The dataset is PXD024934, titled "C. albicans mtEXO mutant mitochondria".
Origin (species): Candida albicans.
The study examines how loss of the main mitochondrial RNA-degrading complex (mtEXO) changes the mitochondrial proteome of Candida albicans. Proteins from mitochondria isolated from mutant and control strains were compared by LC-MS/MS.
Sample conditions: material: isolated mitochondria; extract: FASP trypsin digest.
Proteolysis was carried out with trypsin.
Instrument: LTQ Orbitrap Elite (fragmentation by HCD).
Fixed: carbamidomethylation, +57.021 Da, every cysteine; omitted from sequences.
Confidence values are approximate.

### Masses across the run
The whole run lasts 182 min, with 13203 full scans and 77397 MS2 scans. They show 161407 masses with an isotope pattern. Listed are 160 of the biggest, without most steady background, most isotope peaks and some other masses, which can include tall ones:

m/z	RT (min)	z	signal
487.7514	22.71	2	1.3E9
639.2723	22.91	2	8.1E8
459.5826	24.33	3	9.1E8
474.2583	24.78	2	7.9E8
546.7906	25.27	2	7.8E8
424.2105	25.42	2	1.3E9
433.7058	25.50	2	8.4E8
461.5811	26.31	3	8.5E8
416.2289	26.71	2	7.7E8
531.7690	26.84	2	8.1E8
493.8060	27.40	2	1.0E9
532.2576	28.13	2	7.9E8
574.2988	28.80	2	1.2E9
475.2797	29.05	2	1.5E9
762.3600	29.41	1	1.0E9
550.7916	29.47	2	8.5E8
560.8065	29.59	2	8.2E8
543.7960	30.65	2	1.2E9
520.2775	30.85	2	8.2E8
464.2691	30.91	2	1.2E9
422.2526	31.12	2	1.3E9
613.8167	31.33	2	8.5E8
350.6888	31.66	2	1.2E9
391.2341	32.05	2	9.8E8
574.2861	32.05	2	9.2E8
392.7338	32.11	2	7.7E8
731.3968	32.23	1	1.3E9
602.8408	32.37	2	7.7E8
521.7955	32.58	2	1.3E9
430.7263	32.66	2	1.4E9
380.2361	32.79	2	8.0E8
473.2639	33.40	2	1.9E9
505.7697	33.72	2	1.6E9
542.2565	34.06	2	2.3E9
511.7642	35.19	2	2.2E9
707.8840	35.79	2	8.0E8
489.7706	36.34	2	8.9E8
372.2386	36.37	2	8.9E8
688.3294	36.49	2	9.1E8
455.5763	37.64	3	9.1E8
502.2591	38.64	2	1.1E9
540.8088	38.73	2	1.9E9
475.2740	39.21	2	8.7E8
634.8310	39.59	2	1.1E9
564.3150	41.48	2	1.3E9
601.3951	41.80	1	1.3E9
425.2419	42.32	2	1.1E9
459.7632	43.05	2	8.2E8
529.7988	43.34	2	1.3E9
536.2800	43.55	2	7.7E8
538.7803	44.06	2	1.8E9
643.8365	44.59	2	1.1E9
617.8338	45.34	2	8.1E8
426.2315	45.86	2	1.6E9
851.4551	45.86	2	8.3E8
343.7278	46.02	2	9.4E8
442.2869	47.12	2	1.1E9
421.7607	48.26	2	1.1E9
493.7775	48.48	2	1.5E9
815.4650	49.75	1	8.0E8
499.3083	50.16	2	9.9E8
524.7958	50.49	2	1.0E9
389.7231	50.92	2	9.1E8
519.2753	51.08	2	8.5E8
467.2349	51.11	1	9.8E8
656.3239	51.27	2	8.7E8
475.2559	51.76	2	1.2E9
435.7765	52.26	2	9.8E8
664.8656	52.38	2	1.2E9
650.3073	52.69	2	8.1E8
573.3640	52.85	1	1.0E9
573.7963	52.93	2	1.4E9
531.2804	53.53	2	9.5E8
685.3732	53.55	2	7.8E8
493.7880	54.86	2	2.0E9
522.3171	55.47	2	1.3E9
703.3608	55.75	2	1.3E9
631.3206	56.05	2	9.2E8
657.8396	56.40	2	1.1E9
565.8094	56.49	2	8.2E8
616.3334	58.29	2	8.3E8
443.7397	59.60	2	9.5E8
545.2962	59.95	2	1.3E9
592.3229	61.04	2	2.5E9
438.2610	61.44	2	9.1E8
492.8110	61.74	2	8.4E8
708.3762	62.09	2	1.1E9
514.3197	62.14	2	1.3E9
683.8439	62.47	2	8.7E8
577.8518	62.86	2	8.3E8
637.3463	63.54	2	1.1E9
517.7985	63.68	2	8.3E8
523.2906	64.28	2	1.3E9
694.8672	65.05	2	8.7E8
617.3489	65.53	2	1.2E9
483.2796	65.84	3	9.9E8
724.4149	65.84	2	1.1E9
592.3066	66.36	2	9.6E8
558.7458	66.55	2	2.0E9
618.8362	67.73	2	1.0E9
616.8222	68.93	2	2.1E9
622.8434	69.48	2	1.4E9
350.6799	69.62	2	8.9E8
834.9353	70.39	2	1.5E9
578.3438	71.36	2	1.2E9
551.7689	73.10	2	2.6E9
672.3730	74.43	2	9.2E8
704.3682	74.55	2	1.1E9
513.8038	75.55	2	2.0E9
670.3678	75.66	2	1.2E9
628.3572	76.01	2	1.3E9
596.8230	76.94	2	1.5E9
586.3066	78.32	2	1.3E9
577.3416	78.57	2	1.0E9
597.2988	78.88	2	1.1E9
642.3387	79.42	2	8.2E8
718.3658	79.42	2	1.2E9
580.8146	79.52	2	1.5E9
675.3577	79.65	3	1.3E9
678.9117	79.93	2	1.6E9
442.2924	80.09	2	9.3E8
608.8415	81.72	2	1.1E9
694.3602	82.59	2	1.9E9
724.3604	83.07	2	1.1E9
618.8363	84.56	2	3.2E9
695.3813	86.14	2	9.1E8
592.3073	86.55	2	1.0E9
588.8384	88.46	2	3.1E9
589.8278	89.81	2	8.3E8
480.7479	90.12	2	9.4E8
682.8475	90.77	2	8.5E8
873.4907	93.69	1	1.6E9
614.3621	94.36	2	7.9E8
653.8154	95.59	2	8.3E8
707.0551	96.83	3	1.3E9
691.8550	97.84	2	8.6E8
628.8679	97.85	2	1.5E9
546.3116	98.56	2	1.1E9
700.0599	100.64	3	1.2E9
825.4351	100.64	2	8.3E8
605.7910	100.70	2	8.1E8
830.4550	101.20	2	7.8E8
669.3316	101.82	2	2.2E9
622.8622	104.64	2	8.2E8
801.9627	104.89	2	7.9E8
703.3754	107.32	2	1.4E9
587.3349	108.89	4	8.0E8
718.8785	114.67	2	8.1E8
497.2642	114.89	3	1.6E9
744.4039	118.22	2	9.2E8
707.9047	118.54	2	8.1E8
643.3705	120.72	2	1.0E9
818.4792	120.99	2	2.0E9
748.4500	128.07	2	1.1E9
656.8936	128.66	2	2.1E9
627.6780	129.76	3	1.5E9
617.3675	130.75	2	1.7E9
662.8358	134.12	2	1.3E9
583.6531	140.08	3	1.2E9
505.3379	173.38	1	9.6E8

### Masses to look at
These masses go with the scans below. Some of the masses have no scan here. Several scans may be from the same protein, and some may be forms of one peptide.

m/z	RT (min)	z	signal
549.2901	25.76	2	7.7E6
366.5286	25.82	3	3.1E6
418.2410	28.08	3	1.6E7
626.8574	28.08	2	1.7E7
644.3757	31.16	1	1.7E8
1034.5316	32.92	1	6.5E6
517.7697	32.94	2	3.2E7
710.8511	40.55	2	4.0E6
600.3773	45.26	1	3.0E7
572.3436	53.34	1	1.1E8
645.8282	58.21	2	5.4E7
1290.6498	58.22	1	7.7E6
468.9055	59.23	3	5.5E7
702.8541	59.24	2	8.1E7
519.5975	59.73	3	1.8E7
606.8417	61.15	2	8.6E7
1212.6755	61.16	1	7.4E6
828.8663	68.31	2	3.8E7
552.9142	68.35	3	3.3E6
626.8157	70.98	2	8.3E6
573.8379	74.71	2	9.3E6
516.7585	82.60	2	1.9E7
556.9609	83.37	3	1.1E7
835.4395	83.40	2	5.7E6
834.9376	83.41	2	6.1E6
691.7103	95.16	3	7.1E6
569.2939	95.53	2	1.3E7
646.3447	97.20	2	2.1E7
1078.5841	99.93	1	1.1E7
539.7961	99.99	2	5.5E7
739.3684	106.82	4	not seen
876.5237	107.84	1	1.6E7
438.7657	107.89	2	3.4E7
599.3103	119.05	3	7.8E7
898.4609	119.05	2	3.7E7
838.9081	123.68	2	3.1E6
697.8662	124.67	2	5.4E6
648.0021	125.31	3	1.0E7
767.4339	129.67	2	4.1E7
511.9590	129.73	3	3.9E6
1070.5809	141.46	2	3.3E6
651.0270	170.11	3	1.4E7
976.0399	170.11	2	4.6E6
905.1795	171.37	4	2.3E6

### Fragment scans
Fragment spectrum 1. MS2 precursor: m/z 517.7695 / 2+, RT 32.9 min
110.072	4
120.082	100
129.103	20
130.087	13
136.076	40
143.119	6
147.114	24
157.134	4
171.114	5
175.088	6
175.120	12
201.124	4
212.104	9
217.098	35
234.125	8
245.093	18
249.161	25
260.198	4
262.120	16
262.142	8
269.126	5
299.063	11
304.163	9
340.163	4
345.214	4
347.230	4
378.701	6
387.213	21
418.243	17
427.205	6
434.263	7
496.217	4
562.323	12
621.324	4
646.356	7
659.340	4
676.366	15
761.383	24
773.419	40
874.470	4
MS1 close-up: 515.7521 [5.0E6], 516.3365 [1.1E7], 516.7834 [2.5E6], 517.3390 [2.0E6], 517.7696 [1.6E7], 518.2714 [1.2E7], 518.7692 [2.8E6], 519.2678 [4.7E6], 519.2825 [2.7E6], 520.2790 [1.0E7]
What each peak is: 147.11 y1 +K | 260.20 y2 +I | 347.23 y3 +S | 434.26 y4 +S | 562.32 y6 +GA | 676.37 y7 +N | 773.42 y8 +P | 387.21 y8++ | 262.12 b2 +FN | 129.10 y1-H2O | 130.09 y1-NH3 | 659.34 y7-NH3 | 378.70 y8-NH3++ | 245.09 b2-NH3 | 234.13 a2 | 201.12 int SI | 212.10 int NP | 269.13 int PNG | 340.16 int PNGA | 120.08 imm. F
First choice: FNPNGASSIK
Conf.: very strong, 99%
Source protein: Mitochondrial 15S rRNA processing factor CCM1 (PPR4, A0A1D8PN34)

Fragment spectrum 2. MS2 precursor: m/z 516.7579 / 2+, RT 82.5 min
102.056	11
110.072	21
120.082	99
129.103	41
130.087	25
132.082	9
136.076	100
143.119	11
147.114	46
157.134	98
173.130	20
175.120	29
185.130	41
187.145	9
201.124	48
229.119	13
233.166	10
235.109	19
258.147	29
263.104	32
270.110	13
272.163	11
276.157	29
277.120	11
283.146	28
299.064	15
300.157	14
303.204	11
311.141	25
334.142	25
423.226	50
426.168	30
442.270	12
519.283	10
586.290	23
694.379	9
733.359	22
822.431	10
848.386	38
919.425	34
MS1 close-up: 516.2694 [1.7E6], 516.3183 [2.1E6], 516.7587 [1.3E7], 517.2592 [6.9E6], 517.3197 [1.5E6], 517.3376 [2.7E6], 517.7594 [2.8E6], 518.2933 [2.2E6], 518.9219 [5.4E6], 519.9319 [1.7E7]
What each peak is: 147.11 y1 +K | 276.16 y2 +E | 423.23 y3 +F | 586.29 y4 +Y | 733.36 y5 +F | 848.39 y6 +D | 919.43 y7 +A | 185.13 b2 +LA | 300.16 b3 +D | 129.10 y1-H2O | 130.09 y1-NH3 | 258.15 y2-H2O | 157.13 a2 | 272.16 a3 | 235.11 int DF-CO | 263.10 int DF | 277.12 int FE | 283.15 int FY-CO | 311.14 int FY | 334.14 int ADF | 426.17 int DFY | 102.06 imm. E | 120.08 imm. F | 136.08 imm. Y
First choice: LADFYFEK
Conf.: very strong, 99%
Source protein: Mitochondrial 15S rRNA processing factor CCM1 (PPR4, A0A1D8PN34)

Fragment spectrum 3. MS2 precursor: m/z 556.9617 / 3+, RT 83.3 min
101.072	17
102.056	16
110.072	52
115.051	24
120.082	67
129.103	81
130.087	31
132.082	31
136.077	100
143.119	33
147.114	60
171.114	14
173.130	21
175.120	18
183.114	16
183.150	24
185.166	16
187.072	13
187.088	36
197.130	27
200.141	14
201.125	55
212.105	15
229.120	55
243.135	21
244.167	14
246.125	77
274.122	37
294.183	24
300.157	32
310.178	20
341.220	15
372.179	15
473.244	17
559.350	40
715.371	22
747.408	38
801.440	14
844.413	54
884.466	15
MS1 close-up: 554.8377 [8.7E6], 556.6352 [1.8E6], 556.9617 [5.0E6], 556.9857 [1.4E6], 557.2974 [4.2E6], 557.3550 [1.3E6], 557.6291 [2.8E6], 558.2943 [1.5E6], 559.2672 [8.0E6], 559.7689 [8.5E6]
What each peak is: 147.11 y1 +K | 294.18 y2 +F | 747.41 y6 | 884.47 y7 +H | 229.12 b2 +ID | 300.16 b3 +A | 129.10 y1-H2O | 130.09 y1-NH3 | 201.13 a2 | 102.06 imm. E | 110.07 imm. H | 120.08 imm. F
First choice: IDAVGTDIHPNIEFK
Conf.: strong, 90%
Source protein: ubiquitinyl hydrolase 1 (CAALFM_C210050WA, A0A1D8PIM4)

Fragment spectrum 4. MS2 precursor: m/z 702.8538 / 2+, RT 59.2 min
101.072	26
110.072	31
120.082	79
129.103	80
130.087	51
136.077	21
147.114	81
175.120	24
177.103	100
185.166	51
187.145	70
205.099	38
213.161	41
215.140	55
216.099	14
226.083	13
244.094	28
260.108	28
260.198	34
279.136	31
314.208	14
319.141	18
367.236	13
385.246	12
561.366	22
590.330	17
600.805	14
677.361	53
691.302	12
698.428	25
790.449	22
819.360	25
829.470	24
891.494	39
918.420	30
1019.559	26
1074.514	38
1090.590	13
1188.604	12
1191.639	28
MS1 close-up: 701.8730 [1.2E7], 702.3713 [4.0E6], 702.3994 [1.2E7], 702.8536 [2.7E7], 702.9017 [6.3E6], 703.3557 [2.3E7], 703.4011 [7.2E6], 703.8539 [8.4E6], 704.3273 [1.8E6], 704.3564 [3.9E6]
What each peak is: 147.11 y1 +K | 260.20 y2 +L | 561.37 y5 +STL | 698.43 y6 +H | 829.47 y7 +M | 600.81 y10++ +NEQ | 205.10 b2 +GF | 319.14 b3 +N | 129.10 y1-H2O | 130.09 y1-NH3 | 177.10 a2 | 101.07 imm. Q | 110.07 imm. H | 120.08 imm. F
First choice: GFNEQMHSTLLK
Conf.: very strong, 99%
Source protein: Mitochondrial 15S rRNA processing factor CCM1 (PPR4, A0A1D8PN34)
Likely also present: IVTAQTISGTGSLR (2+), giving 175.12 y1 | 213.16 b2 | 314.21 b3 | 385.25 b4 | 590.33 y6 | 677.36 y7 | 790.45 y8 | 891.49 y9 | 1019.56 y10 | 1090.59 y11 | 1191.64 y12

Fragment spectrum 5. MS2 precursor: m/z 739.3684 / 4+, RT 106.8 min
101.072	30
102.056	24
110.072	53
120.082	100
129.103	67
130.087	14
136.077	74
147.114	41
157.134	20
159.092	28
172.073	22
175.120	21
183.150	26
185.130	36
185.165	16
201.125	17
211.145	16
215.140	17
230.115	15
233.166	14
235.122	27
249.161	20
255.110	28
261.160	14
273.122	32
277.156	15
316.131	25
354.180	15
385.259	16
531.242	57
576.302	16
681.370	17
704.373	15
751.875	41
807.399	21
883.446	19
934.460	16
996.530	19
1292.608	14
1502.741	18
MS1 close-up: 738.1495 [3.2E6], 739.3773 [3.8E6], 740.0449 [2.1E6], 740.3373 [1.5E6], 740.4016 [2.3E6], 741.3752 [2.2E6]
What each peak is: no ion series assigned
First choice: not identified

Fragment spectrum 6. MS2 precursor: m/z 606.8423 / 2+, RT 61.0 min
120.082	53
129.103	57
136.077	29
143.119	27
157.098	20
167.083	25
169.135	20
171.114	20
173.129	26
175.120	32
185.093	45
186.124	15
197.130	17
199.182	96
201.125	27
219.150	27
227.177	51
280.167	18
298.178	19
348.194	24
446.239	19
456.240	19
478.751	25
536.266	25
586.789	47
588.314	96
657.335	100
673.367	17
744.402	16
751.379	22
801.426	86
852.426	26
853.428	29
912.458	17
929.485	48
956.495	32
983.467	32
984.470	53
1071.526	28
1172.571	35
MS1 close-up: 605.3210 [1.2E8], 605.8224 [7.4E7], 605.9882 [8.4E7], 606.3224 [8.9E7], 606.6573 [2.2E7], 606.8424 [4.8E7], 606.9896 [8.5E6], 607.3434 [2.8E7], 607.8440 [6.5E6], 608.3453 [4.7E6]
What each peak is: 175.12 y1 +R | 446.24 y4 +EAA | 673.37 y6 +NI | 744.40 y7 +A | 801.43 y8 +G | 929.49 y9 +Q | 171.11 b2 +GL | 912.46 y9-NH3 | 456.24 y9-H2O++ | 143.12 a2
First choice: GLIQGANIEAAR
Conf.: very strong, 99%
Source protein: Mitochondrial 15S rRNA processing factor CCM1 (PPR4, A0A1D8PN34)
Likely also present: LIMTYPASTGR (2+), giving 227.18 b2 | 588.31 y6 | 751.38 y7 | 852.43 y8 | 983.47 y9

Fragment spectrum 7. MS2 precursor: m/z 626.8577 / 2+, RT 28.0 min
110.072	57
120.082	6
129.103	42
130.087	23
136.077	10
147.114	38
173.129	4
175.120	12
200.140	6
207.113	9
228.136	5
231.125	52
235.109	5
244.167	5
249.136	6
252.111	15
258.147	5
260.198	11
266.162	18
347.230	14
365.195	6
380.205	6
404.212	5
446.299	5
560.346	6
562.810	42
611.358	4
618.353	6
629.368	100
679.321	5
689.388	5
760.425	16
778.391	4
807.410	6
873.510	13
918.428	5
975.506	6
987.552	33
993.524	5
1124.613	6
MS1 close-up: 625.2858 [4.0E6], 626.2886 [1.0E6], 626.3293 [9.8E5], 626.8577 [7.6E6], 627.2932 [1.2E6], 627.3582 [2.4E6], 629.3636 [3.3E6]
What each peak is: 147.11 y1 +K | 260.20 y2 +I | 347.23 y3 +S | 446.30 y4 +V | 560.35 y5 +N | 689.39 y6 +E | 760.43 y7 +A | 873.51 y8 +I | 987.55 y9 +N | 1124.61 y10 +H | 562.81 y10++ | 266.16 b2 +KH | 380.21 b3 +N | 807.41 b7 | 404.21 b7++ | 993.52 b9 +VS | 129.10 y1-H2O | 130.09 y1-NH3 | 249.14 b2-NH3 | 975.51 b9-H2O | 200.14 int NI-CO | 228.14 int NI | 252.11 int HN | 365.20 int HNI | 110.07 imm. H
First choice: KHNIAENVSIK
Conf.: very strong, 99%
Source protein: Mitochondrial 15S rRNA processing factor CCM1 (PPR4, A0A1D8PN34)

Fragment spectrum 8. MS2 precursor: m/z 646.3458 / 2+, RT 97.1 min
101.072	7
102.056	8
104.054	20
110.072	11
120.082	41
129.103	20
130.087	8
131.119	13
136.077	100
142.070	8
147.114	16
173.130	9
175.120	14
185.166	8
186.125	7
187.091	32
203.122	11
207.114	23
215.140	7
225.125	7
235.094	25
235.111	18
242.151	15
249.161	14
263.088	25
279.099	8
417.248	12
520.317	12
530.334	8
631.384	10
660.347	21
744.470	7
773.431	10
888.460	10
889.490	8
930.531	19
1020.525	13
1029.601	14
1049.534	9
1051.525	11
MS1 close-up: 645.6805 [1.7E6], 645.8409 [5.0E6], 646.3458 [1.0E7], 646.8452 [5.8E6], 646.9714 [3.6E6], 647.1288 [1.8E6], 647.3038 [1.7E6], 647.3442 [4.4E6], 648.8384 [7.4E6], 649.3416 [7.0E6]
What each peak is: 147.11 y1 +K | 417.25 y4 +GNV | 530.33 y5 +L | 631.38 y6 +T | 744.47 y7 +L | 930.53 y9 +GE | 1029.60 y10 +V | 263.09 b2 +MM | 129.10 y1-H2O | 130.09 y1-NH3 | 235.09 a2 | 102.06 imm. E | 104.05 imm. M
First choice: MMVGELTLGNVK
Conf.: very strong, 99%
Source protein: Mitochondrial 15S rRNA processing factor CCM1 (PPR4, A0A1D8PN34)

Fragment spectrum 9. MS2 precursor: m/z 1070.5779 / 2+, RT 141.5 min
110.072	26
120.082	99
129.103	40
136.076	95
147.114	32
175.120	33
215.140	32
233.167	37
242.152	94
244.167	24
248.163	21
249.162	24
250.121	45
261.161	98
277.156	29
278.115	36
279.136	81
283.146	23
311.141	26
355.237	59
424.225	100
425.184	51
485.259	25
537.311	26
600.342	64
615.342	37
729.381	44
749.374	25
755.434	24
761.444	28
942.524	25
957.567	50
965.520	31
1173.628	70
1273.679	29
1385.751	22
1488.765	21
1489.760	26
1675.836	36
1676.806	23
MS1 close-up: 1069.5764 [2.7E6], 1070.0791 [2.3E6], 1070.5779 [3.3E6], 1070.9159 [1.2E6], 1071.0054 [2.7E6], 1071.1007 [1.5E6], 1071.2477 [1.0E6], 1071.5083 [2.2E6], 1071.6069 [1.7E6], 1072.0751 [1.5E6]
What each peak is: 147.11 y1 +K | 248.16 y2 +T | 761.44 y7 | 957.57 y9 +PV | 1273.68 y12 +SND | 1488.77 y14 +TN | 261.16 b2 +IF | 424.23 b3 +Y | 537.31 b4 +L | 129.10 y1-H2O | 233.17 a2 | 120.08 imm. F | 136.08 imm. Y | 1489.76 y14 isotope
First choice: IFYLLTNSNDPVGTLELTK selected as M+2
Conf.: strong, 95%
Source protein: ubiquitinyl hydrolase 1 (CAALFM_C210050WA, A0A1D8PIM4)

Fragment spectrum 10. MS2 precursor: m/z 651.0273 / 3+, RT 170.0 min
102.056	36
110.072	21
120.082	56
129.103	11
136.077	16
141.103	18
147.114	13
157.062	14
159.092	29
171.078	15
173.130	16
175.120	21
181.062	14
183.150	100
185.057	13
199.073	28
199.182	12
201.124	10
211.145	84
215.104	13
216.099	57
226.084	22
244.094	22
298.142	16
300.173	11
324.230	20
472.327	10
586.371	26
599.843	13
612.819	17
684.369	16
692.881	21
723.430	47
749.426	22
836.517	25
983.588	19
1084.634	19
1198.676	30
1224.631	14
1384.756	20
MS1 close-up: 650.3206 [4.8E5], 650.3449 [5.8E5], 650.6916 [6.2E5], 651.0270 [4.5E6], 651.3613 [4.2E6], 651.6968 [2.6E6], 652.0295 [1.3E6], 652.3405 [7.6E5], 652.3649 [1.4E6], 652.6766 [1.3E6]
What each peak is: 175.12 y1 +R | 472.33 y4 +LLA | 586.37 y5 +N | 723.43 y6 +H | 836.52 y7 +I | 983.59 y8 +F | 1084.63 y9 +T | 1198.68 y10 +N | 599.84 y10++ | 1384.76 y11 +W | 692.88 y11++ | 749.43 y12++ +I | 244.09 b2 +NE | 684.37 y11-NH3++ | 226.08 b2-H2O | 216.10 a2 | 183.15 int PI-CO | 211.15 int PI | 300.17 int IW | 324.23 int PII | 102.06 imm. E | 110.07 imm. H | 120.08 imm. F | 159.09 imm. W
First choice: NEPIIWNTFIHNLLAR
Conf.: very strong, 99%
Source protein: Mitochondrial 15S rRNA processing factor CCM1 (PPR4, A0A1D8PN34)

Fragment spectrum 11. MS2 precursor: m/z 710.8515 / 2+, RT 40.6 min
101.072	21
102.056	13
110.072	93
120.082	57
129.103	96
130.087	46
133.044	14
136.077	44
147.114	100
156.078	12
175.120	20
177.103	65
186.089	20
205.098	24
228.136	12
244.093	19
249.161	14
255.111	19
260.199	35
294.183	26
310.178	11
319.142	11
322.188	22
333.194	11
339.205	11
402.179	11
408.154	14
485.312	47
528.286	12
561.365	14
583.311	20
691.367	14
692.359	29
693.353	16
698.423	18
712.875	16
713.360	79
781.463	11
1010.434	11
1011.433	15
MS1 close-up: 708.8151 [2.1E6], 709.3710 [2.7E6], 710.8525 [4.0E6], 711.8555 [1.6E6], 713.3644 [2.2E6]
Against scan 4, the neutral mass is about 16.00 Da heavier. Shared peaks include that scan's b2, b3, y1, y2, y5 and y6.
What each peak is: 147.11 y1 +K | 260.20 y2 +L | 561.37 y5 +STL | 698.42 y6 +H | 205.10 b2 +GF | 319.14 b3 +N | 129.10 y1-H2O | 130.09 y1-NH3 | 781.46 y7-CH4SO | 177.10 a2 | 244.09 int NE | 101.07 imm. Q | 102.06 imm. E | 110.07 imm. H | 120.08 imm. F
First choice: GFNEQM(ox)HSTLLK
Conf.: very strong, 99%
Source protein: Mitochondrial 15S rRNA processing factor CCM1 (PPR4, A0A1D8PN34)

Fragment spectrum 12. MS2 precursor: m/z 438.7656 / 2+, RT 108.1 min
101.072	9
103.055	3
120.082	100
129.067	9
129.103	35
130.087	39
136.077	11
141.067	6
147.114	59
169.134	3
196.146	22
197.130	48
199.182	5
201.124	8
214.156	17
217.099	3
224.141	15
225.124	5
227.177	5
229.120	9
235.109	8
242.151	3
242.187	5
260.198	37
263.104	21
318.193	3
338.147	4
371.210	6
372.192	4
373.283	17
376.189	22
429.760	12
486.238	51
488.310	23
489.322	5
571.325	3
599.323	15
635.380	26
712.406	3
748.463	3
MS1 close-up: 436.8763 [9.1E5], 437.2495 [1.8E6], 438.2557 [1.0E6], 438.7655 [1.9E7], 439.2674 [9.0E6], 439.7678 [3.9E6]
What each peak is: 147.11 y1 +K | 260.20 y2 +L | 373.28 y3 +I | 488.31 y4 +D | 635.38 y5 +F | 318.19 y5++ | 748.46 y6 +L | 242.15 b2 +QL | 129.10 y1-H2O | 130.09 y1-NH3 | 242.19 y2-H2O | 224.14 b2-H2O | 225.12 b2-NH3 | 371.21 b3-H2O | 372.19 b3-NH3 | 486.24 b4-H2O | 599.32 b5-H2O | 712.41 b6-H2O | 101.07 a1 | 214.16 a2 | 429.76 p-H2O++ | 199.18 int IL-CO | 201.12 int DI-CO | 227.18 int IL | 229.12 int DI | 235.11 int FD-CO | 263.10 int FD | 376.19 int LFD | 120.08 imm. F
First choice: QLFDILK
Conf.: very strong, 99%
Source protein: Mitochondrial 15S rRNA processing factor CCM1 (PPR4, A0A1D8PN34)

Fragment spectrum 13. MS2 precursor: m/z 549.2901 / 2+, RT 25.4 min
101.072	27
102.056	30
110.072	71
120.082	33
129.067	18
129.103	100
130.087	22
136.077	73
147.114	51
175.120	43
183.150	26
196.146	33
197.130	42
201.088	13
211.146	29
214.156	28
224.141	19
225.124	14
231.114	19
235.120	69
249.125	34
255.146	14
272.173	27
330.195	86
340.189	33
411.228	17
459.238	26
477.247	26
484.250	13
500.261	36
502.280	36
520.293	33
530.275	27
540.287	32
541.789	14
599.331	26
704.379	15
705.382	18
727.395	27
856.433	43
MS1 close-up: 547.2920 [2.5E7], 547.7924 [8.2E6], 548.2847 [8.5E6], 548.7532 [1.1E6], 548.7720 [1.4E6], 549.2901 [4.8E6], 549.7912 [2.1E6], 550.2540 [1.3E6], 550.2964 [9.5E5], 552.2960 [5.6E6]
What each peak is: 175.12 y1 +R | 272.17 y2 +P | 500.26 y4 +NN | 599.33 y5 +V | 727.40 y6 +Q | 856.43 y7 +E | 255.15 y2-NH3 | 224.14 b2-H2O | 225.12 b2-NH3 | 101.07 a1 | 214.16 a2 | 540.29 p-H2O++ | 102.06 imm. E
First choice: QLEQVNNPR
Conf.: very strong, 99%
Source protein: ubiquitinyl hydrolase 1 (CAALFM_C210050WA, A0A1D8PIM4)

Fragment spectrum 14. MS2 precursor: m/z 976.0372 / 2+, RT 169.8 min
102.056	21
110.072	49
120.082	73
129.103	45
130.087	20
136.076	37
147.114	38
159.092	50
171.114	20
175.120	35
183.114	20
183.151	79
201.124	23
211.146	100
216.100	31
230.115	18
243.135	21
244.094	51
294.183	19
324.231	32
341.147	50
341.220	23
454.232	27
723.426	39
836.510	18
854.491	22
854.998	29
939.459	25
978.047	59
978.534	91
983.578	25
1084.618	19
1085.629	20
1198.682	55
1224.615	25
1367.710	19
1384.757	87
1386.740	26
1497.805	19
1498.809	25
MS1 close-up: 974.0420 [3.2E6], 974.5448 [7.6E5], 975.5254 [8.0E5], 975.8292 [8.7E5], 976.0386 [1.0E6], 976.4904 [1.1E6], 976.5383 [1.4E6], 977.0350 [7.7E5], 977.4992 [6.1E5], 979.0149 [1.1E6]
Same neutral mass as scan 10, at another charge and at about the same time. The peaks in common include scan 10's b2, y1, y6, y7, y8, y9, y10 and y11.
What each peak is: 175.12 y1 +R | 723.43 y6 | 836.51 y7 +I | 983.58 y8 +F | 1084.62 y9 +T | 1198.68 y10 +N | 1384.76 y11 +W | 854.49 y14++ +PII | 244.09 b2 +NE | 341.15 b3 +P | 454.23 b4 +I | 1367.71 y11-NH3 | 216.10 a2 | 183.15 int PI-CO | 211.15 int PI | 324.23 int PII | 341.22 int NLL | 102.06 imm. E | 110.07 imm. H | 120.08 imm. F | 159.09 imm. W | 855.00 y14++ isotope | 1085.63 y9 isotope
First choice: NEPIIWNTFIHNLLAR
Conf.: very strong, 99%
Source protein: Mitochondrial 15S rRNA processing factor CCM1 (PPR4, A0A1D8PN34)

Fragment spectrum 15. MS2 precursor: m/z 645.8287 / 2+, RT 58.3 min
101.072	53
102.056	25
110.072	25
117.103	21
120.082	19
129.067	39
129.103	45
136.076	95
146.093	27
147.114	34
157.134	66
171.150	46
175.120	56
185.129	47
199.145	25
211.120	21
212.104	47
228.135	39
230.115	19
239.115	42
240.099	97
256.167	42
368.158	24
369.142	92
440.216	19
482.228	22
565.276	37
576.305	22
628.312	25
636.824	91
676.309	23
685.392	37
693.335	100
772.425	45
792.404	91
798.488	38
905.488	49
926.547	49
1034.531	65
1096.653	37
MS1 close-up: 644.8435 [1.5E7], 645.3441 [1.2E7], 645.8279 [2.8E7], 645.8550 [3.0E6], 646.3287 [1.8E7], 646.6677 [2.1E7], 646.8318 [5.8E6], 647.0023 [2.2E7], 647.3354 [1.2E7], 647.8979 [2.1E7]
What each peak is: 175.12 y1 +R | 565.28 y4 +NFE | 693.34 y5 +Q | 792.40 y6 +V | 905.49 y7 +L | 1034.53 y8 +E | 676.31 y5-NH3 | 239.12 b2-H2O | 240.10 b2-NH3 | 368.16 b3-H2O | 369.14 b3-NH3 | 482.23 b4-NH3 | 101.07 a1 | 636.82 p-H2O++ | 228.14 int VQ | 102.06 imm. E | 120.08 imm. F
First choice: QQELVQNFER
Conf.: very strong, 99%
Source protein: Mitochondrial 15S rRNA processing factor CCM1 (PPR4, A0A1D8PN34)

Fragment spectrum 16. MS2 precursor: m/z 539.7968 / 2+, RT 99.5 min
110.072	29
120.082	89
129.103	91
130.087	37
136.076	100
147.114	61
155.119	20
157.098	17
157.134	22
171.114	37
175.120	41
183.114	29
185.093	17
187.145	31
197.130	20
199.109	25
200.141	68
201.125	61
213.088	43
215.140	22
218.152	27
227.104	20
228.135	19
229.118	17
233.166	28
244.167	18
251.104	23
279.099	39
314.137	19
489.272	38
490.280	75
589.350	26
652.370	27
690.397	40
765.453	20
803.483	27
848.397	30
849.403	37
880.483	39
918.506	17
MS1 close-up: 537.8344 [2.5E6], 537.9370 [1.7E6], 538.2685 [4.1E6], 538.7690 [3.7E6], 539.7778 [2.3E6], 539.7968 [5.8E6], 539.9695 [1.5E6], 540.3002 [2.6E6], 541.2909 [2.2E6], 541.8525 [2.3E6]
What each peak is: 147.11 y1 +K | 218.15 y2 +A | 652.37 y6 | 765.45 y7 +L | 880.48 y8 +D | 489.27 y9++ +P | 199.11 b2 +TP | 314.14 b3 +D | 129.10 y1-H2O | 130.09 y1-NH3 | 200.14 y2-H2O | 201.13 y2-NH3 | 171.11 a2 | 120.08 imm. F
First choice: TPDLSSFLAK
Conf.: very strong, 99%
Source protein: Mitochondrial 15S rRNA processing factor CCM1 (PPR4, A0A1D8PN34)

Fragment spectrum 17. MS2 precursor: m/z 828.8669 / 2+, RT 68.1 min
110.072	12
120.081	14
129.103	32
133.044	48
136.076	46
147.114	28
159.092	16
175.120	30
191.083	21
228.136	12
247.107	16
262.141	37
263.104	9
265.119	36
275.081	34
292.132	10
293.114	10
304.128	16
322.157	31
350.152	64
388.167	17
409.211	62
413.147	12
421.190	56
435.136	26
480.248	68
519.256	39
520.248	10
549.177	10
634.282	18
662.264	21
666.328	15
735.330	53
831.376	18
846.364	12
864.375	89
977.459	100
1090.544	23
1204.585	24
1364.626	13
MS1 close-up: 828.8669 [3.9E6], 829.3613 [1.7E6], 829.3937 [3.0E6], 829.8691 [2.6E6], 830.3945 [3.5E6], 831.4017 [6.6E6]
What each peak is: 175.12 y1 +R | 519.26 y4 +SQE | 634.28 y5 +D | 735.33 y6 +T | 864.38 y7 +E | 977.46 y8 +L | 1090.54 y9 +L | 1204.59 y10 +N | 1364.63 y11 +C | 293.11 b2 +EY | 846.36 y7-H2O | 435.14 b3-H2O | 549.18 b4-H2O | 662.26 b5-H2O | 265.12 a2 | 228.14 int NL | 275.08 int CN | 388.17 int CNL | 133.04 imm. C(cam) | 136.08 imm. Y
First choice: EYCNLLETDSQER
Conf.: very strong, 99%
Source protein: Mitochondrial 15S rRNA processing factor CCM1 (PPR4, A0A1D8PN34)

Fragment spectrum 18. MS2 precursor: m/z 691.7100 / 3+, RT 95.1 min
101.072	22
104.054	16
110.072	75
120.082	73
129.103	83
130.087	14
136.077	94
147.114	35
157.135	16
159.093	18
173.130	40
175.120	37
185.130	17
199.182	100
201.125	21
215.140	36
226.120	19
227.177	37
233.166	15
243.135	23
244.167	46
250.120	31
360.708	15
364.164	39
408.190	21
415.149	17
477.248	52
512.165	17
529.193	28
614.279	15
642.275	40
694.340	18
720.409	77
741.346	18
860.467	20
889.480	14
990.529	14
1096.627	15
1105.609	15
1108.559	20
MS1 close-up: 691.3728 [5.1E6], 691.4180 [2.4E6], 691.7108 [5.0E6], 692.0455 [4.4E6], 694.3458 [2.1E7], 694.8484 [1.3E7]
What each peak is: 147.11 y1 +K | 244.17 y2 +P | 720.41 y6 | 360.71 y6++ | 1105.61 y10 | 227.18 b2 +IL | 129.10 y1-H2O | 130.09 y1-NH3 | 199.18 a2 | 364.16 int PEH | 415.15 int PSDD | 477.25 int IPEH | 529.19 int PSDDN | 642.28 int PSDDNI | 110.07 imm. H
First choice: ILPSDDNIVNSAIPEHIPK selected as M+1
Conf.: strong, 90%
Source protein: ubiquitinyl hydrolase 1 (CAALFM_C210050WA, A0A1D8PIM4)

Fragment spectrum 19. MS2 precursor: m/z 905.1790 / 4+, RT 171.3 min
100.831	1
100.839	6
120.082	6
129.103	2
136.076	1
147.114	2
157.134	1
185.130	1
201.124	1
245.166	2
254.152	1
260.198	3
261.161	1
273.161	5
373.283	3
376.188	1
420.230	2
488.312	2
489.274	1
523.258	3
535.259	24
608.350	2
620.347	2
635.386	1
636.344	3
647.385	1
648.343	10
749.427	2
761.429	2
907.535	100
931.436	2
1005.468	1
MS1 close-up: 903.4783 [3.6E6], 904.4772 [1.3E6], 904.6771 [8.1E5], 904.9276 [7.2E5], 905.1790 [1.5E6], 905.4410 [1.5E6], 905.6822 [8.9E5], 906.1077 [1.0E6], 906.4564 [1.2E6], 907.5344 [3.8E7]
What each peak is: 931.44 y15++ | 185.13 b2 +AL | 254.15 b3-H2O | 157.13 a2 | 120.08 imm. F | 136.08 imm. Y
First choice: ALSTISDDVDLFCGIFPAEVEVLCDHDMYKR selected as M+2
Conf.: very weak, 30%
Not ruled out: DGMNVLFDFSPMVLARSTWPFHSSQDYNDLK (very weak, 15%)
More than one peptide fits the precursor and some of the fragments.
Source protein: ubiquitinyl hydrolase 1 (CAALFM_C210050WA, A0A1D8PIM4), if the peptide is right

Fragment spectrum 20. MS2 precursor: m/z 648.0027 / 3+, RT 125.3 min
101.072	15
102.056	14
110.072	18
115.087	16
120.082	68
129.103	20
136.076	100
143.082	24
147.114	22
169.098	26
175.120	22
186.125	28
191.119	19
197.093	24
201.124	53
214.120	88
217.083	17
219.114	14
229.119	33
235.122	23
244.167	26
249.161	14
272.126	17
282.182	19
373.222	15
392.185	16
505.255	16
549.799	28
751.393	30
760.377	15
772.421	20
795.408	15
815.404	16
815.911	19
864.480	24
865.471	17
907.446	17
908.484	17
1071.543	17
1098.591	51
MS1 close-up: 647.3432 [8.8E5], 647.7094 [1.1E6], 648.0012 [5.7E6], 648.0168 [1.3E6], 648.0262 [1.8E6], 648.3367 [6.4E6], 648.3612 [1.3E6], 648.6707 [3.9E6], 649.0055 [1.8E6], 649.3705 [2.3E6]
What each peak is: 175.12 y1 +R | 505.26 y4 +WSG | 751.39 y6 +FV | 864.48 y7 +L | 1098.59 y9 +PH | 549.80 y9++ | 815.40 y14++ | 214.12 b2 +VN | 197.09 b2-NH3 | 186.13 a2 | 102.06 imm. E | 110.07 imm. H | 120.08 imm. F | 815.91 y14++ isotope
First choice: VNVSESDLPHLFVWSGR
Conf.: strong, 90%
Source protein: ubiquitinyl hydrolase 1 (CAALFM_C210050WA, A0A1D8PIM4)

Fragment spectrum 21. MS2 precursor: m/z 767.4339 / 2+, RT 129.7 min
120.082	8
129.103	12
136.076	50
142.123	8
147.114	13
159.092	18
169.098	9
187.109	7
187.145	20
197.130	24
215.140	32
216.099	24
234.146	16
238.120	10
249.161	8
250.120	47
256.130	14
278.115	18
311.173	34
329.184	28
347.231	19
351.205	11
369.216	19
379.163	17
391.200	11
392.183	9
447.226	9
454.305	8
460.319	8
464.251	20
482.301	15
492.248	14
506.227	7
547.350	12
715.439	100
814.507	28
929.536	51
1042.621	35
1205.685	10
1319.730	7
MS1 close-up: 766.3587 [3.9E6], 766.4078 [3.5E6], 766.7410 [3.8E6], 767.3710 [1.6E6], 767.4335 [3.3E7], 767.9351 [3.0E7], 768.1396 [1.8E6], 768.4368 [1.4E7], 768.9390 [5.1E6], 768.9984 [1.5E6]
What each peak is: 147.11 y1 +K | 234.15 y2 +S | 347.23 y3 +L | 460.32 y4 +L | 547.35 y5 +S | 715.44 y7 +PA | 814.51 y8 +V | 929.54 y9 +D | 1042.62 y10 +L | 1205.69 y11 +Y | 1319.73 y12 +N | 215.14 b2 +LT | 329.18 b3 +N | 492.25 b4 +Y | 129.10 y1-H2O | 197.13 b2-H2O | 311.17 b3-H2O | 187.15 a2 | 464.25 a4 | 169.10 int PA | 216.10 int TN | 238.12 int PAS-H2O | 250.12 int NY-CO | 256.13 int PAS | 278.12 int NY | 369.22 int PASL | 379.16 int TNY | 391.20 int NYL | 392.18 int YLD | 482.30 int PASLL | 506.23 int NYLD | 136.08 imm. Y
First choice: LTNYLDVPASLLSK
Conf.: very strong, 99%
Source protein: Mitochondrial 15S rRNA processing factor CCM1 (PPR4, A0A1D8PN34)

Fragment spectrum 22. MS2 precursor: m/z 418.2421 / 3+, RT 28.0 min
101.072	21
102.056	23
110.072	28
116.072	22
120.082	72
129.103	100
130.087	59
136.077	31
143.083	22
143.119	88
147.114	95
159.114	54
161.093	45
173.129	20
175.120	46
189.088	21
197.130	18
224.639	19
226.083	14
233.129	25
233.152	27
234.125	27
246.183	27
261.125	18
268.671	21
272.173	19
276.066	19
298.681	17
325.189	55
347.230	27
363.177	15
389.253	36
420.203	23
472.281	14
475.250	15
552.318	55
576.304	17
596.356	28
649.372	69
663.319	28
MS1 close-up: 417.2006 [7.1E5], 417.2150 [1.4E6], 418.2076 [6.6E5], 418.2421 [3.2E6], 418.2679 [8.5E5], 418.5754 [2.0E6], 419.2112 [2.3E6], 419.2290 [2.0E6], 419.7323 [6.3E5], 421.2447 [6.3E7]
What each peak is: 147.11 y1 +K | 347.23 y3 +SI | 129.10 y1-H2O | 130.09 y1-NH3 | 363.18 b3-NH3 | 102.06 imm. E | 110.07 imm. H
First choice: KHNIAENVSIK
Conf.: weak, 60%
Source protein: Mitochondrial 15S rRNA processing factor CCM1 (PPR4, A0A1D8PN34), if the peptide is right

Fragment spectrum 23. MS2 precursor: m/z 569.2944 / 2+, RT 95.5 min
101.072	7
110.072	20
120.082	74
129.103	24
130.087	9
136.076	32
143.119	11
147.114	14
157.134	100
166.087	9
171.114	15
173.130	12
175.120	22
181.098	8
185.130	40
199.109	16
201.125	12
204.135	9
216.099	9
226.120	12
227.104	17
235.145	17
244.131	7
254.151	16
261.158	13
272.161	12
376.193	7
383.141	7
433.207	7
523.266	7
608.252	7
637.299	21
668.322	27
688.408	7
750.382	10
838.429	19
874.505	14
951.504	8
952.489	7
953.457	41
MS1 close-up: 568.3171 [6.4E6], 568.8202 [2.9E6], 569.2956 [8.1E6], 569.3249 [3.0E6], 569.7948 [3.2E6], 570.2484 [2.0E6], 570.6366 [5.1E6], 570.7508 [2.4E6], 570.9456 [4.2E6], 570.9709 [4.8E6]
What each peak is: 175.12 y1 +R | 668.32 y5 | 838.43 y7 +GI | 953.46 y8 +N(deam) | 185.13 b2 +AI | 157.13 a2 | 272.16 a3 | 143.12 int GI-CO | 171.11 int GI | 216.10 int TN | 120.08 imm. F
First choice: AIN(deam)GITNFMR
Conf.: weak, 60%
Source protein: Mitochondrial 15S rRNA processing factor CCM1 (PPR4, A0A1D8PN34), if the peptide is right

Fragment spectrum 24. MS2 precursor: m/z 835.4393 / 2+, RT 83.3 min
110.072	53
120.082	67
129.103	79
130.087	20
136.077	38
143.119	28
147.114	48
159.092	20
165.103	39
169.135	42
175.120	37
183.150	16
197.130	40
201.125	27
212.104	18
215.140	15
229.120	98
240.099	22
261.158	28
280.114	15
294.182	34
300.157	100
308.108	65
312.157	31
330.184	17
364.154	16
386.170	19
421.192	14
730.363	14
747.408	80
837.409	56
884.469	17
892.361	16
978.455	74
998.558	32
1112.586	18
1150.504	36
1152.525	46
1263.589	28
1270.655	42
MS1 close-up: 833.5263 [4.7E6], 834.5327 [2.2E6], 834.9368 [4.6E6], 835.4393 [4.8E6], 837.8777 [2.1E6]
What each peak is: 147.11 y1 +K | 294.18 y2 +F | 747.41 y6 | 884.47 y7 +H | 1112.59 y9 +DI | 1270.66 y11 +GT | 229.12 b2 +ID | 300.16 b3 +A | 129.10 y1-H2O | 130.09 y1-NH3 | 201.13 a2 | 212.10 int PN | 110.07 imm. H | 120.08 imm. F
First choice: IDAVGTDIHPNIEFK selected as M+1
Conf.: very strong, 99%
Source protein: ubiquitinyl hydrolase 1 (CAALFM_C210050WA, A0A1D8PIM4)

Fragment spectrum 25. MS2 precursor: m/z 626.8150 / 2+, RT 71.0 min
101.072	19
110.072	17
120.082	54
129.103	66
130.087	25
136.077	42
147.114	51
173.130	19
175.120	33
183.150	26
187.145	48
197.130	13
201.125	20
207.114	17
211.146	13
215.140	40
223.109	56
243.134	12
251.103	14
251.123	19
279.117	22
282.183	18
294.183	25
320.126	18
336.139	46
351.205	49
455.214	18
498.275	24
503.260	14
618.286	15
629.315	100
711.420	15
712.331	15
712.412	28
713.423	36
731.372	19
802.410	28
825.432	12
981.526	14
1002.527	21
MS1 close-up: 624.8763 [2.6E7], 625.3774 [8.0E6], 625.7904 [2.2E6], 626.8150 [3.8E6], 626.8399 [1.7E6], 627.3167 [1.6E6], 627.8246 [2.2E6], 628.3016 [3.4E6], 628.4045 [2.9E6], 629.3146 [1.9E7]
What each peak is: 175.12 y1 +R | 503.26 y4 +NVD | 618.29 y5 +D | 731.37 y6 +I | 802.41 y7 +A | 1002.53 y9 +SL | 251.10 b2 +SY | 320.13 b3-H2O | 223.11 a2 | 136.08 imm. Y
First choice: SYSLAIDNVDR
Conf.: very strong, 99%
Source protein: ubiquitinyl hydrolase 1 (CAALFM_C210050WA, A0A1D8PIM4)

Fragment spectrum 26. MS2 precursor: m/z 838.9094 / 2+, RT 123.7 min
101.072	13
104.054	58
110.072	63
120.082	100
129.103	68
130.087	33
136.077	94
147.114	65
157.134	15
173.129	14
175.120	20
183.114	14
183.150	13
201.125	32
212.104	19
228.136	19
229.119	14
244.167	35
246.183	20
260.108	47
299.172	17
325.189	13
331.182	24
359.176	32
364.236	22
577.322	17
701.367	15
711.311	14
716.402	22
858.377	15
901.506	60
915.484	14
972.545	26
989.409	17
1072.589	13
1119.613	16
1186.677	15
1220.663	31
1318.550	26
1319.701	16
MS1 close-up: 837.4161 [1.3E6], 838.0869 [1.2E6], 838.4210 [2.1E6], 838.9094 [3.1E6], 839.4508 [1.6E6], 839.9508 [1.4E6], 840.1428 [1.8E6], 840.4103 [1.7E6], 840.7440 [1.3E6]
What each peak is: 147.11 y1 +K | 246.18 y2 +V | 711.31 b5 | 858.38 b6 +F | 989.41 b7 +M | 1318.55 b10 +VDD | 129.10 y1-H2O | 130.09 y1-NH3 | 104.05 imm. M | 120.08 imm. F | 136.08 imm. Y
First choice: RFEYDFMVDDLVK
Conf.: strong, 85%
Source protein: ubiquitinyl hydrolase 1 (CAALFM_C210050WA, A0A1D8PIM4)
Likely also present: AGMVVTFAPAGVTTEVK (2+), giving 260.11 b3 | 359.18 b4 | 577.32 y5 | 901.51 y9 | 972.55 y10 | 1119.61 y11 | 1220.66 y12

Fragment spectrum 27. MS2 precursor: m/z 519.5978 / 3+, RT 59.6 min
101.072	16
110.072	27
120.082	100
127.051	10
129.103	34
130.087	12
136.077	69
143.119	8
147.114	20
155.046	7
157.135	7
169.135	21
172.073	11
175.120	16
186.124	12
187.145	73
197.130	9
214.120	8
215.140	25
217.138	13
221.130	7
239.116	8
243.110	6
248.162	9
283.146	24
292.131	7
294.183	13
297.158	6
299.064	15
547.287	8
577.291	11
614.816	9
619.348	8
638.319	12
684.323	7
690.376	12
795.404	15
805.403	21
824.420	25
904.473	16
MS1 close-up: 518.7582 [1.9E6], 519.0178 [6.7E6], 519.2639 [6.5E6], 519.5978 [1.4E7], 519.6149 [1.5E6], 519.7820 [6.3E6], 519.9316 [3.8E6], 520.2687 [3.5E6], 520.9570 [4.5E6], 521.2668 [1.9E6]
What each peak is: 175.12 y1 +R | 577.29 y4 +CNK | 690.38 y5 +I | 805.40 y6 +D | 904.47 y7 +V | 614.82 y10-NH3++ | 283.15 a2 | 101.07 imm. Q | 120.08 imm. F | 136.08 imm. Y
First choice: FYQNVVDICNKR selected as M+1
Conf.: strong, 90%
Source protein: Mitochondrial 15S rRNA processing factor CCM1 (PPR4, A0A1D8PN34)

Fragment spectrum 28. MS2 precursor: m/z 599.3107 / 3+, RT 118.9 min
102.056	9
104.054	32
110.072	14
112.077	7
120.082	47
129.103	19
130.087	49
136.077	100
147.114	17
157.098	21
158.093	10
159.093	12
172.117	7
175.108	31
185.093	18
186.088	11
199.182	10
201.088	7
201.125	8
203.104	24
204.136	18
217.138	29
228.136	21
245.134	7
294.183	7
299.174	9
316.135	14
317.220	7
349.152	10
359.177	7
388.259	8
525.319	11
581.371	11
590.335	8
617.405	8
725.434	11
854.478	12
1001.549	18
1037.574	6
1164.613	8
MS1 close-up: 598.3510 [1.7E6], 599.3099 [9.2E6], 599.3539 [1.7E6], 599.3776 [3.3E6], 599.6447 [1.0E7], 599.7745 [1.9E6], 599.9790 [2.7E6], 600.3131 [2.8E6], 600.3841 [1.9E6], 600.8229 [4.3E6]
What each peak is: 147.11 y1 +K | 204.14 y2 +G | 317.22 y3 +I | 388.26 y4 +A | 525.32 y5 +H | 725.43 y7 +SL | 854.48 y8 +E | 1001.55 y9 +F | 1164.61 y10 +Y | 203.10 b2 +TT | 129.10 y1-H2O | 130.09 y1-NH3 | 185.09 b2-H2O | 316.14 b3-H2O | 175.11 a2 | 158.09 int NA-CO | 186.09 int NA | 201.13 int SL | 217.14 int MI-CO | 228.14 int IN | 245.13 int MI | 299.17 int INA | 349.15 int NAY | 359.18 int MIN | 102.06 imm. E | 104.05 imm. M | 110.07 imm. H | 120.08 imm. F | 136.08 imm. Y
First choice: TTMINAYFESLHAIGK
Conf.: very strong, 99%
Source protein: Mitochondrial 15S rRNA processing factor CCM1 (PPR4, A0A1D8PN34)

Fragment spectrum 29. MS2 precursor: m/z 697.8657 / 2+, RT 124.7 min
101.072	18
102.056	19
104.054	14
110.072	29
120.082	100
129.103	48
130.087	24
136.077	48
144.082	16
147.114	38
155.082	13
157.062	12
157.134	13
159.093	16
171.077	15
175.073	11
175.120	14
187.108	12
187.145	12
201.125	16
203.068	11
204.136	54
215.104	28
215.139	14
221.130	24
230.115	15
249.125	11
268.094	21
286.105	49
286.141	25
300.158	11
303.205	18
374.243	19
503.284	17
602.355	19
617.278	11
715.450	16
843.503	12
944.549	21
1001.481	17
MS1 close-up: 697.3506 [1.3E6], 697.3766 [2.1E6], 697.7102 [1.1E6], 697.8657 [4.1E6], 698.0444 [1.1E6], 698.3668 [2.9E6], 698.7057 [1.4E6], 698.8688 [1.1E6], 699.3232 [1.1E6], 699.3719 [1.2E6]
What each peak is: 147.11 y1 +K | 204.14 y2 +G | 303.21 y3 +V | 374.24 y4 +A | 503.28 y5 +E | 602.36 y6 +V | 843.50 y8 +QL | 944.55 y9 +T | 203.07 b2 +DS | 129.10 y1-H2O | 130.09 y1-NH3 | 187.11 y2-NH3 | 286.11 b3-H2O | 175.07 a2 | 221.13 int TF-CO | 230.12 int TQ | 249.13 int TF | 300.16 int VEA | 101.07 imm. Q | 102.06 imm. E | 120.08 imm. F
First choice: DSTFTQLVEAVGK
Conf.: very strong, 99%
Source protein: ubiquitinyl hydrolase 1 (CAALFM_C210050WA, A0A1D8PIM4)

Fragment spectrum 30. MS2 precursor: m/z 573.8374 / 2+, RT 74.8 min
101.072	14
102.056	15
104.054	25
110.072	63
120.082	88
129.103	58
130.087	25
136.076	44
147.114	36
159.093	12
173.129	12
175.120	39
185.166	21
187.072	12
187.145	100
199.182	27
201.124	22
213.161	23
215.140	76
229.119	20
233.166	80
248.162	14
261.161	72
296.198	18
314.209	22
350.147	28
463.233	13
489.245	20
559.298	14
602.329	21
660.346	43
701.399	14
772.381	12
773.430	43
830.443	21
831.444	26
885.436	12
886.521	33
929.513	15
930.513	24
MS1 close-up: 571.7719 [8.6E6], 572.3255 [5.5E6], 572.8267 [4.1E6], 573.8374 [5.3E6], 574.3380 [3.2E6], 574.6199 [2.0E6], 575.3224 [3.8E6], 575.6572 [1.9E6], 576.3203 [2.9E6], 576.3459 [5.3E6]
What each peak is: 175.12 y1 +R | 559.30 y5 | 660.35 y6 +T | 773.43 y7 +L | 886.52 y8 +I | 261.16 b2 +IF | 233.17 a2 | 101.07 imm. Q | 120.08 imm. F
First choice: IFILTAQGQR
Conf.: very strong, 99%
Source protein: ubiquitinyl hydrolase 1 (CAALFM_C210050WA, A0A1D8PIM4)

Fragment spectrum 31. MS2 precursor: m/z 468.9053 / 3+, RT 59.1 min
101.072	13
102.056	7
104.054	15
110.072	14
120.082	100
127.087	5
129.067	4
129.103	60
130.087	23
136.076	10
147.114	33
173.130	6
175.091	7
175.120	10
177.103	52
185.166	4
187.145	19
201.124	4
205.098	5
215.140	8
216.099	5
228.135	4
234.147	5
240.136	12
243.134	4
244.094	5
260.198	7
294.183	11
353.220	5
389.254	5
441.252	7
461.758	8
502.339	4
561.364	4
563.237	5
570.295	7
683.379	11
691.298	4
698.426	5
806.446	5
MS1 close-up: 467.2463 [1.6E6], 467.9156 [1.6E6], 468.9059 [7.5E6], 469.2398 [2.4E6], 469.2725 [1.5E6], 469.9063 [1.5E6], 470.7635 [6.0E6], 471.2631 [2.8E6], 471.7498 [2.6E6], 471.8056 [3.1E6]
The same neutral mass as scan 4, in a different charge state and at about the same time. The peaks in common include scan 4's b2, y1, y2, y5 and y6.
What each peak is: 147.11 y1 +K | 260.20 y2 +L | 187.15 y3++ +L | 561.36 y5 +ST | 698.43 y6 +H | 205.10 b2 +GF | 129.10 y1-H2O | 130.09 y1-NH3 | 177.10 a2 | 215.14 int TL | 216.10 int NE-CO | 244.09 int NE | 101.07 imm. Q | 102.06 imm. E | 104.05 imm. M | 110.07 imm. H | 120.08 imm. F
First choice: GFNEQMHSTLLK
Conf.: very strong, 99%
Source protein: Mitochondrial 15S rRNA processing factor CCM1 (PPR4, A0A1D8PN34)

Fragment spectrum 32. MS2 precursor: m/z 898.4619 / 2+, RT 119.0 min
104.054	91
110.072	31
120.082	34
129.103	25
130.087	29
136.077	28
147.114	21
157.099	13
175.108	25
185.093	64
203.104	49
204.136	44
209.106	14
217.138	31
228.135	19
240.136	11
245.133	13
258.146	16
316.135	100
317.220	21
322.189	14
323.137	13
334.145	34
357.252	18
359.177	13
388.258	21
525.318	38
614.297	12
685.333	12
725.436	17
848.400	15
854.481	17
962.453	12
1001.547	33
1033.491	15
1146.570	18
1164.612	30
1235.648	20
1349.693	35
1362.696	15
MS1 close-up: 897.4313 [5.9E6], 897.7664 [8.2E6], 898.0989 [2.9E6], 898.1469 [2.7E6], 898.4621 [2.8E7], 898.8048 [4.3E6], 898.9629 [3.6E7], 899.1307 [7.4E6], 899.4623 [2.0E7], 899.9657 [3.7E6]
Same neutral mass as scan 28, in a different charge state and at about the same time. The peaks in common include that scan's y2, y3, y4, y5, y7, y8, y9 and y10.
What each peak is: 147.11 y1 +K | 204.14 y2 +G | 317.22 y3 +I | 388.26 y4 +A | 525.32 y5 +H | 725.44 y7 +SL | 854.48 y8 +E | 1001.55 y9 +F | 1164.61 y10 +Y | 1235.65 y11 +A | 1349.69 y12 +N | 203.10 b2 +TT | 334.15 b3 +M | 129.10 y1-H2O | 130.09 y1-NH3 | 185.09 b2-H2O | 316.14 b3-H2O | 614.30 b6-H2O | 175.11 a2 | 209.11 int HA | 217.14 int MI-CO | 228.14 int IN | 245.13 int MI | 322.19 int LHA | 359.18 int MIN | 104.05 imm. M | 110.07 imm. H | 120.08 imm. F | 136.08 imm. Y
First choice: TTMINAYFESLHAIGK
Conf.: very strong, 99%
Source protein: Mitochondrial 15S rRNA processing factor CCM1 (PPR4, A0A1D8PN34)

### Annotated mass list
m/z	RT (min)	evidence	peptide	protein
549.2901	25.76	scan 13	QLEQVNNPR	ubiquitinyl hydrolase 1 (A0A1D8PIM4)
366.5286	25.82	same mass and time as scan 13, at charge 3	QLEQVNNPR	ubiquitinyl hydrolase 1 (A0A1D8PIM4)
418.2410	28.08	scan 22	KHNIAENVSIK (uncertain)	PPR4, if the peptide is right
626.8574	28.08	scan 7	KHNIAENVSIK	PPR4
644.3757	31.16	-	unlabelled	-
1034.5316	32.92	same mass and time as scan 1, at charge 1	FNPNGASSIK	PPR4
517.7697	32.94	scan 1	FNPNGASSIK	PPR4
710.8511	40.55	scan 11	GFNEQM(ox)HSTLLK	PPR4
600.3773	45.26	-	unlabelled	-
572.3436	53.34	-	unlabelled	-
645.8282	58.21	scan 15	QQELVQNFER	PPR4
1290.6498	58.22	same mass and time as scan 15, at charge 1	QQELVQNFER	PPR4
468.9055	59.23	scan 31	GFNEQMHSTLLK	PPR4
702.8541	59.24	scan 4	GFNEQMHSTLLK	PPR4
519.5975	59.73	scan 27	FYQNVVDICNKR selected as M+1	PPR4
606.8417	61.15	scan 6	GLIQGANIEAAR	PPR4
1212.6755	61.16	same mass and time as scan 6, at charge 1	GLIQGANIEAAR	PPR4
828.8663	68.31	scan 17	EYCNLLETDSQER	PPR4
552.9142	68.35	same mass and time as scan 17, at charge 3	EYCNLLETDSQER	PPR4
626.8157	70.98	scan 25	SYSLAIDNVDR	ubiquitinyl hydrolase 1 (A0A1D8PIM4)
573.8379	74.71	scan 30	IFILTAQGQR	ubiquitinyl hydrolase 1 (A0A1D8PIM4)
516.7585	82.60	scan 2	LADFYFEK	PPR4
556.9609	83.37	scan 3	IDAVGTDIHPNIEFK	ubiquitinyl hydrolase 1 (A0A1D8PIM4)
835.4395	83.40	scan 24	IDAVGTDIHPNIEFK selected as M+1	ubiquitinyl hydrolase 1 (A0A1D8PIM4)
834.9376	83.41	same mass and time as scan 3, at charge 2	IDAVGTDIHPNIEFK	ubiquitinyl hydrolase 1 (A0A1D8PIM4)
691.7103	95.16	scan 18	ILPSDDNIVNSAIPEHIPK selected as M+1	ubiquitinyl hydrolase 1 (A0A1D8PIM4)
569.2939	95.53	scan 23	AIN(deam)GITNFMR (uncertain)	PPR4, if the peptide is right
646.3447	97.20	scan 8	MMVGELTLGNVK	PPR4
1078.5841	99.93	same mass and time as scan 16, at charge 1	TPDLSSFLAK	PPR4
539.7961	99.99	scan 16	TPDLSSFLAK	PPR4
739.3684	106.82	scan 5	unlabelled	-
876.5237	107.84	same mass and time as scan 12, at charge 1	QLFDILK	PPR4
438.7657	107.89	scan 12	QLFDILK	PPR4
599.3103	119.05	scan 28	TTMINAYFESLHAIGK	PPR4
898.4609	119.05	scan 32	TTMINAYFESLHAIGK	PPR4
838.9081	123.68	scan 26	RFEYDFMVDDLVK	ubiquitinyl hydrolase 1 (A0A1D8PIM4)
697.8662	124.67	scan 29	DSTFTQLVEAVGK	ubiquitinyl hydrolase 1 (A0A1D8PIM4)
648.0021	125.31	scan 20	VNVSESDLPHLFVWSGR	ubiquitinyl hydrolase 1 (A0A1D8PIM4)
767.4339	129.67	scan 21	LTNYLDVPASLLSK	PPR4
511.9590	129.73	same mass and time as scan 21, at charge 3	LTNYLDVPASLLSK	PPR4
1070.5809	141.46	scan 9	IFYLLTNSNDPVGTLELTK selected as M+2	ubiquitinyl hydrolase 1 (A0A1D8PIM4)
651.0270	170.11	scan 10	NEPIIWNTFIHNLLAR	PPR4
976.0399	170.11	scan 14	NEPIIWNTFIHNLLAR	PPR4
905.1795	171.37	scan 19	ALSTISDDVDLFCGIFPAEVEVLCDHDMYKR selected as M+2 (only a guess)	ubiquitinyl hydrolase 1 (A0A1D8PIM4), if the peptide is right

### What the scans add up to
- Scans 1, 2, 4, 6, 7, 8, 10, 11, 12, 14, 15, 16, 17, 21, 27, 28, 31 and 32: 14 peptides of Mitochondrial 15S rRNA processing factor CCM1 (PPR4, A0A1D8PN34). These scans cover residues 292-314, 328-339, 405-414, 531-567, 578-608, 621-632, 647-662, 666-673 and 729-742 of its 753 residues. Scans 22 and 23 may belong here too.
- Scans 3, 9, 13, 18, 20, 24, 25, 26, 29 and 30: 9 peptides of ubiquitinyl hydrolase 1 (CAALFM_C210050WA, A0A1D8PIM4). These scans cover residues 291-299, 393-411, 539-551, 677-695, 765-777, 870-884, 1103-1112, 1190-1206 and 1358-1368 of its 1383 residues. Scan 19 may belong here too.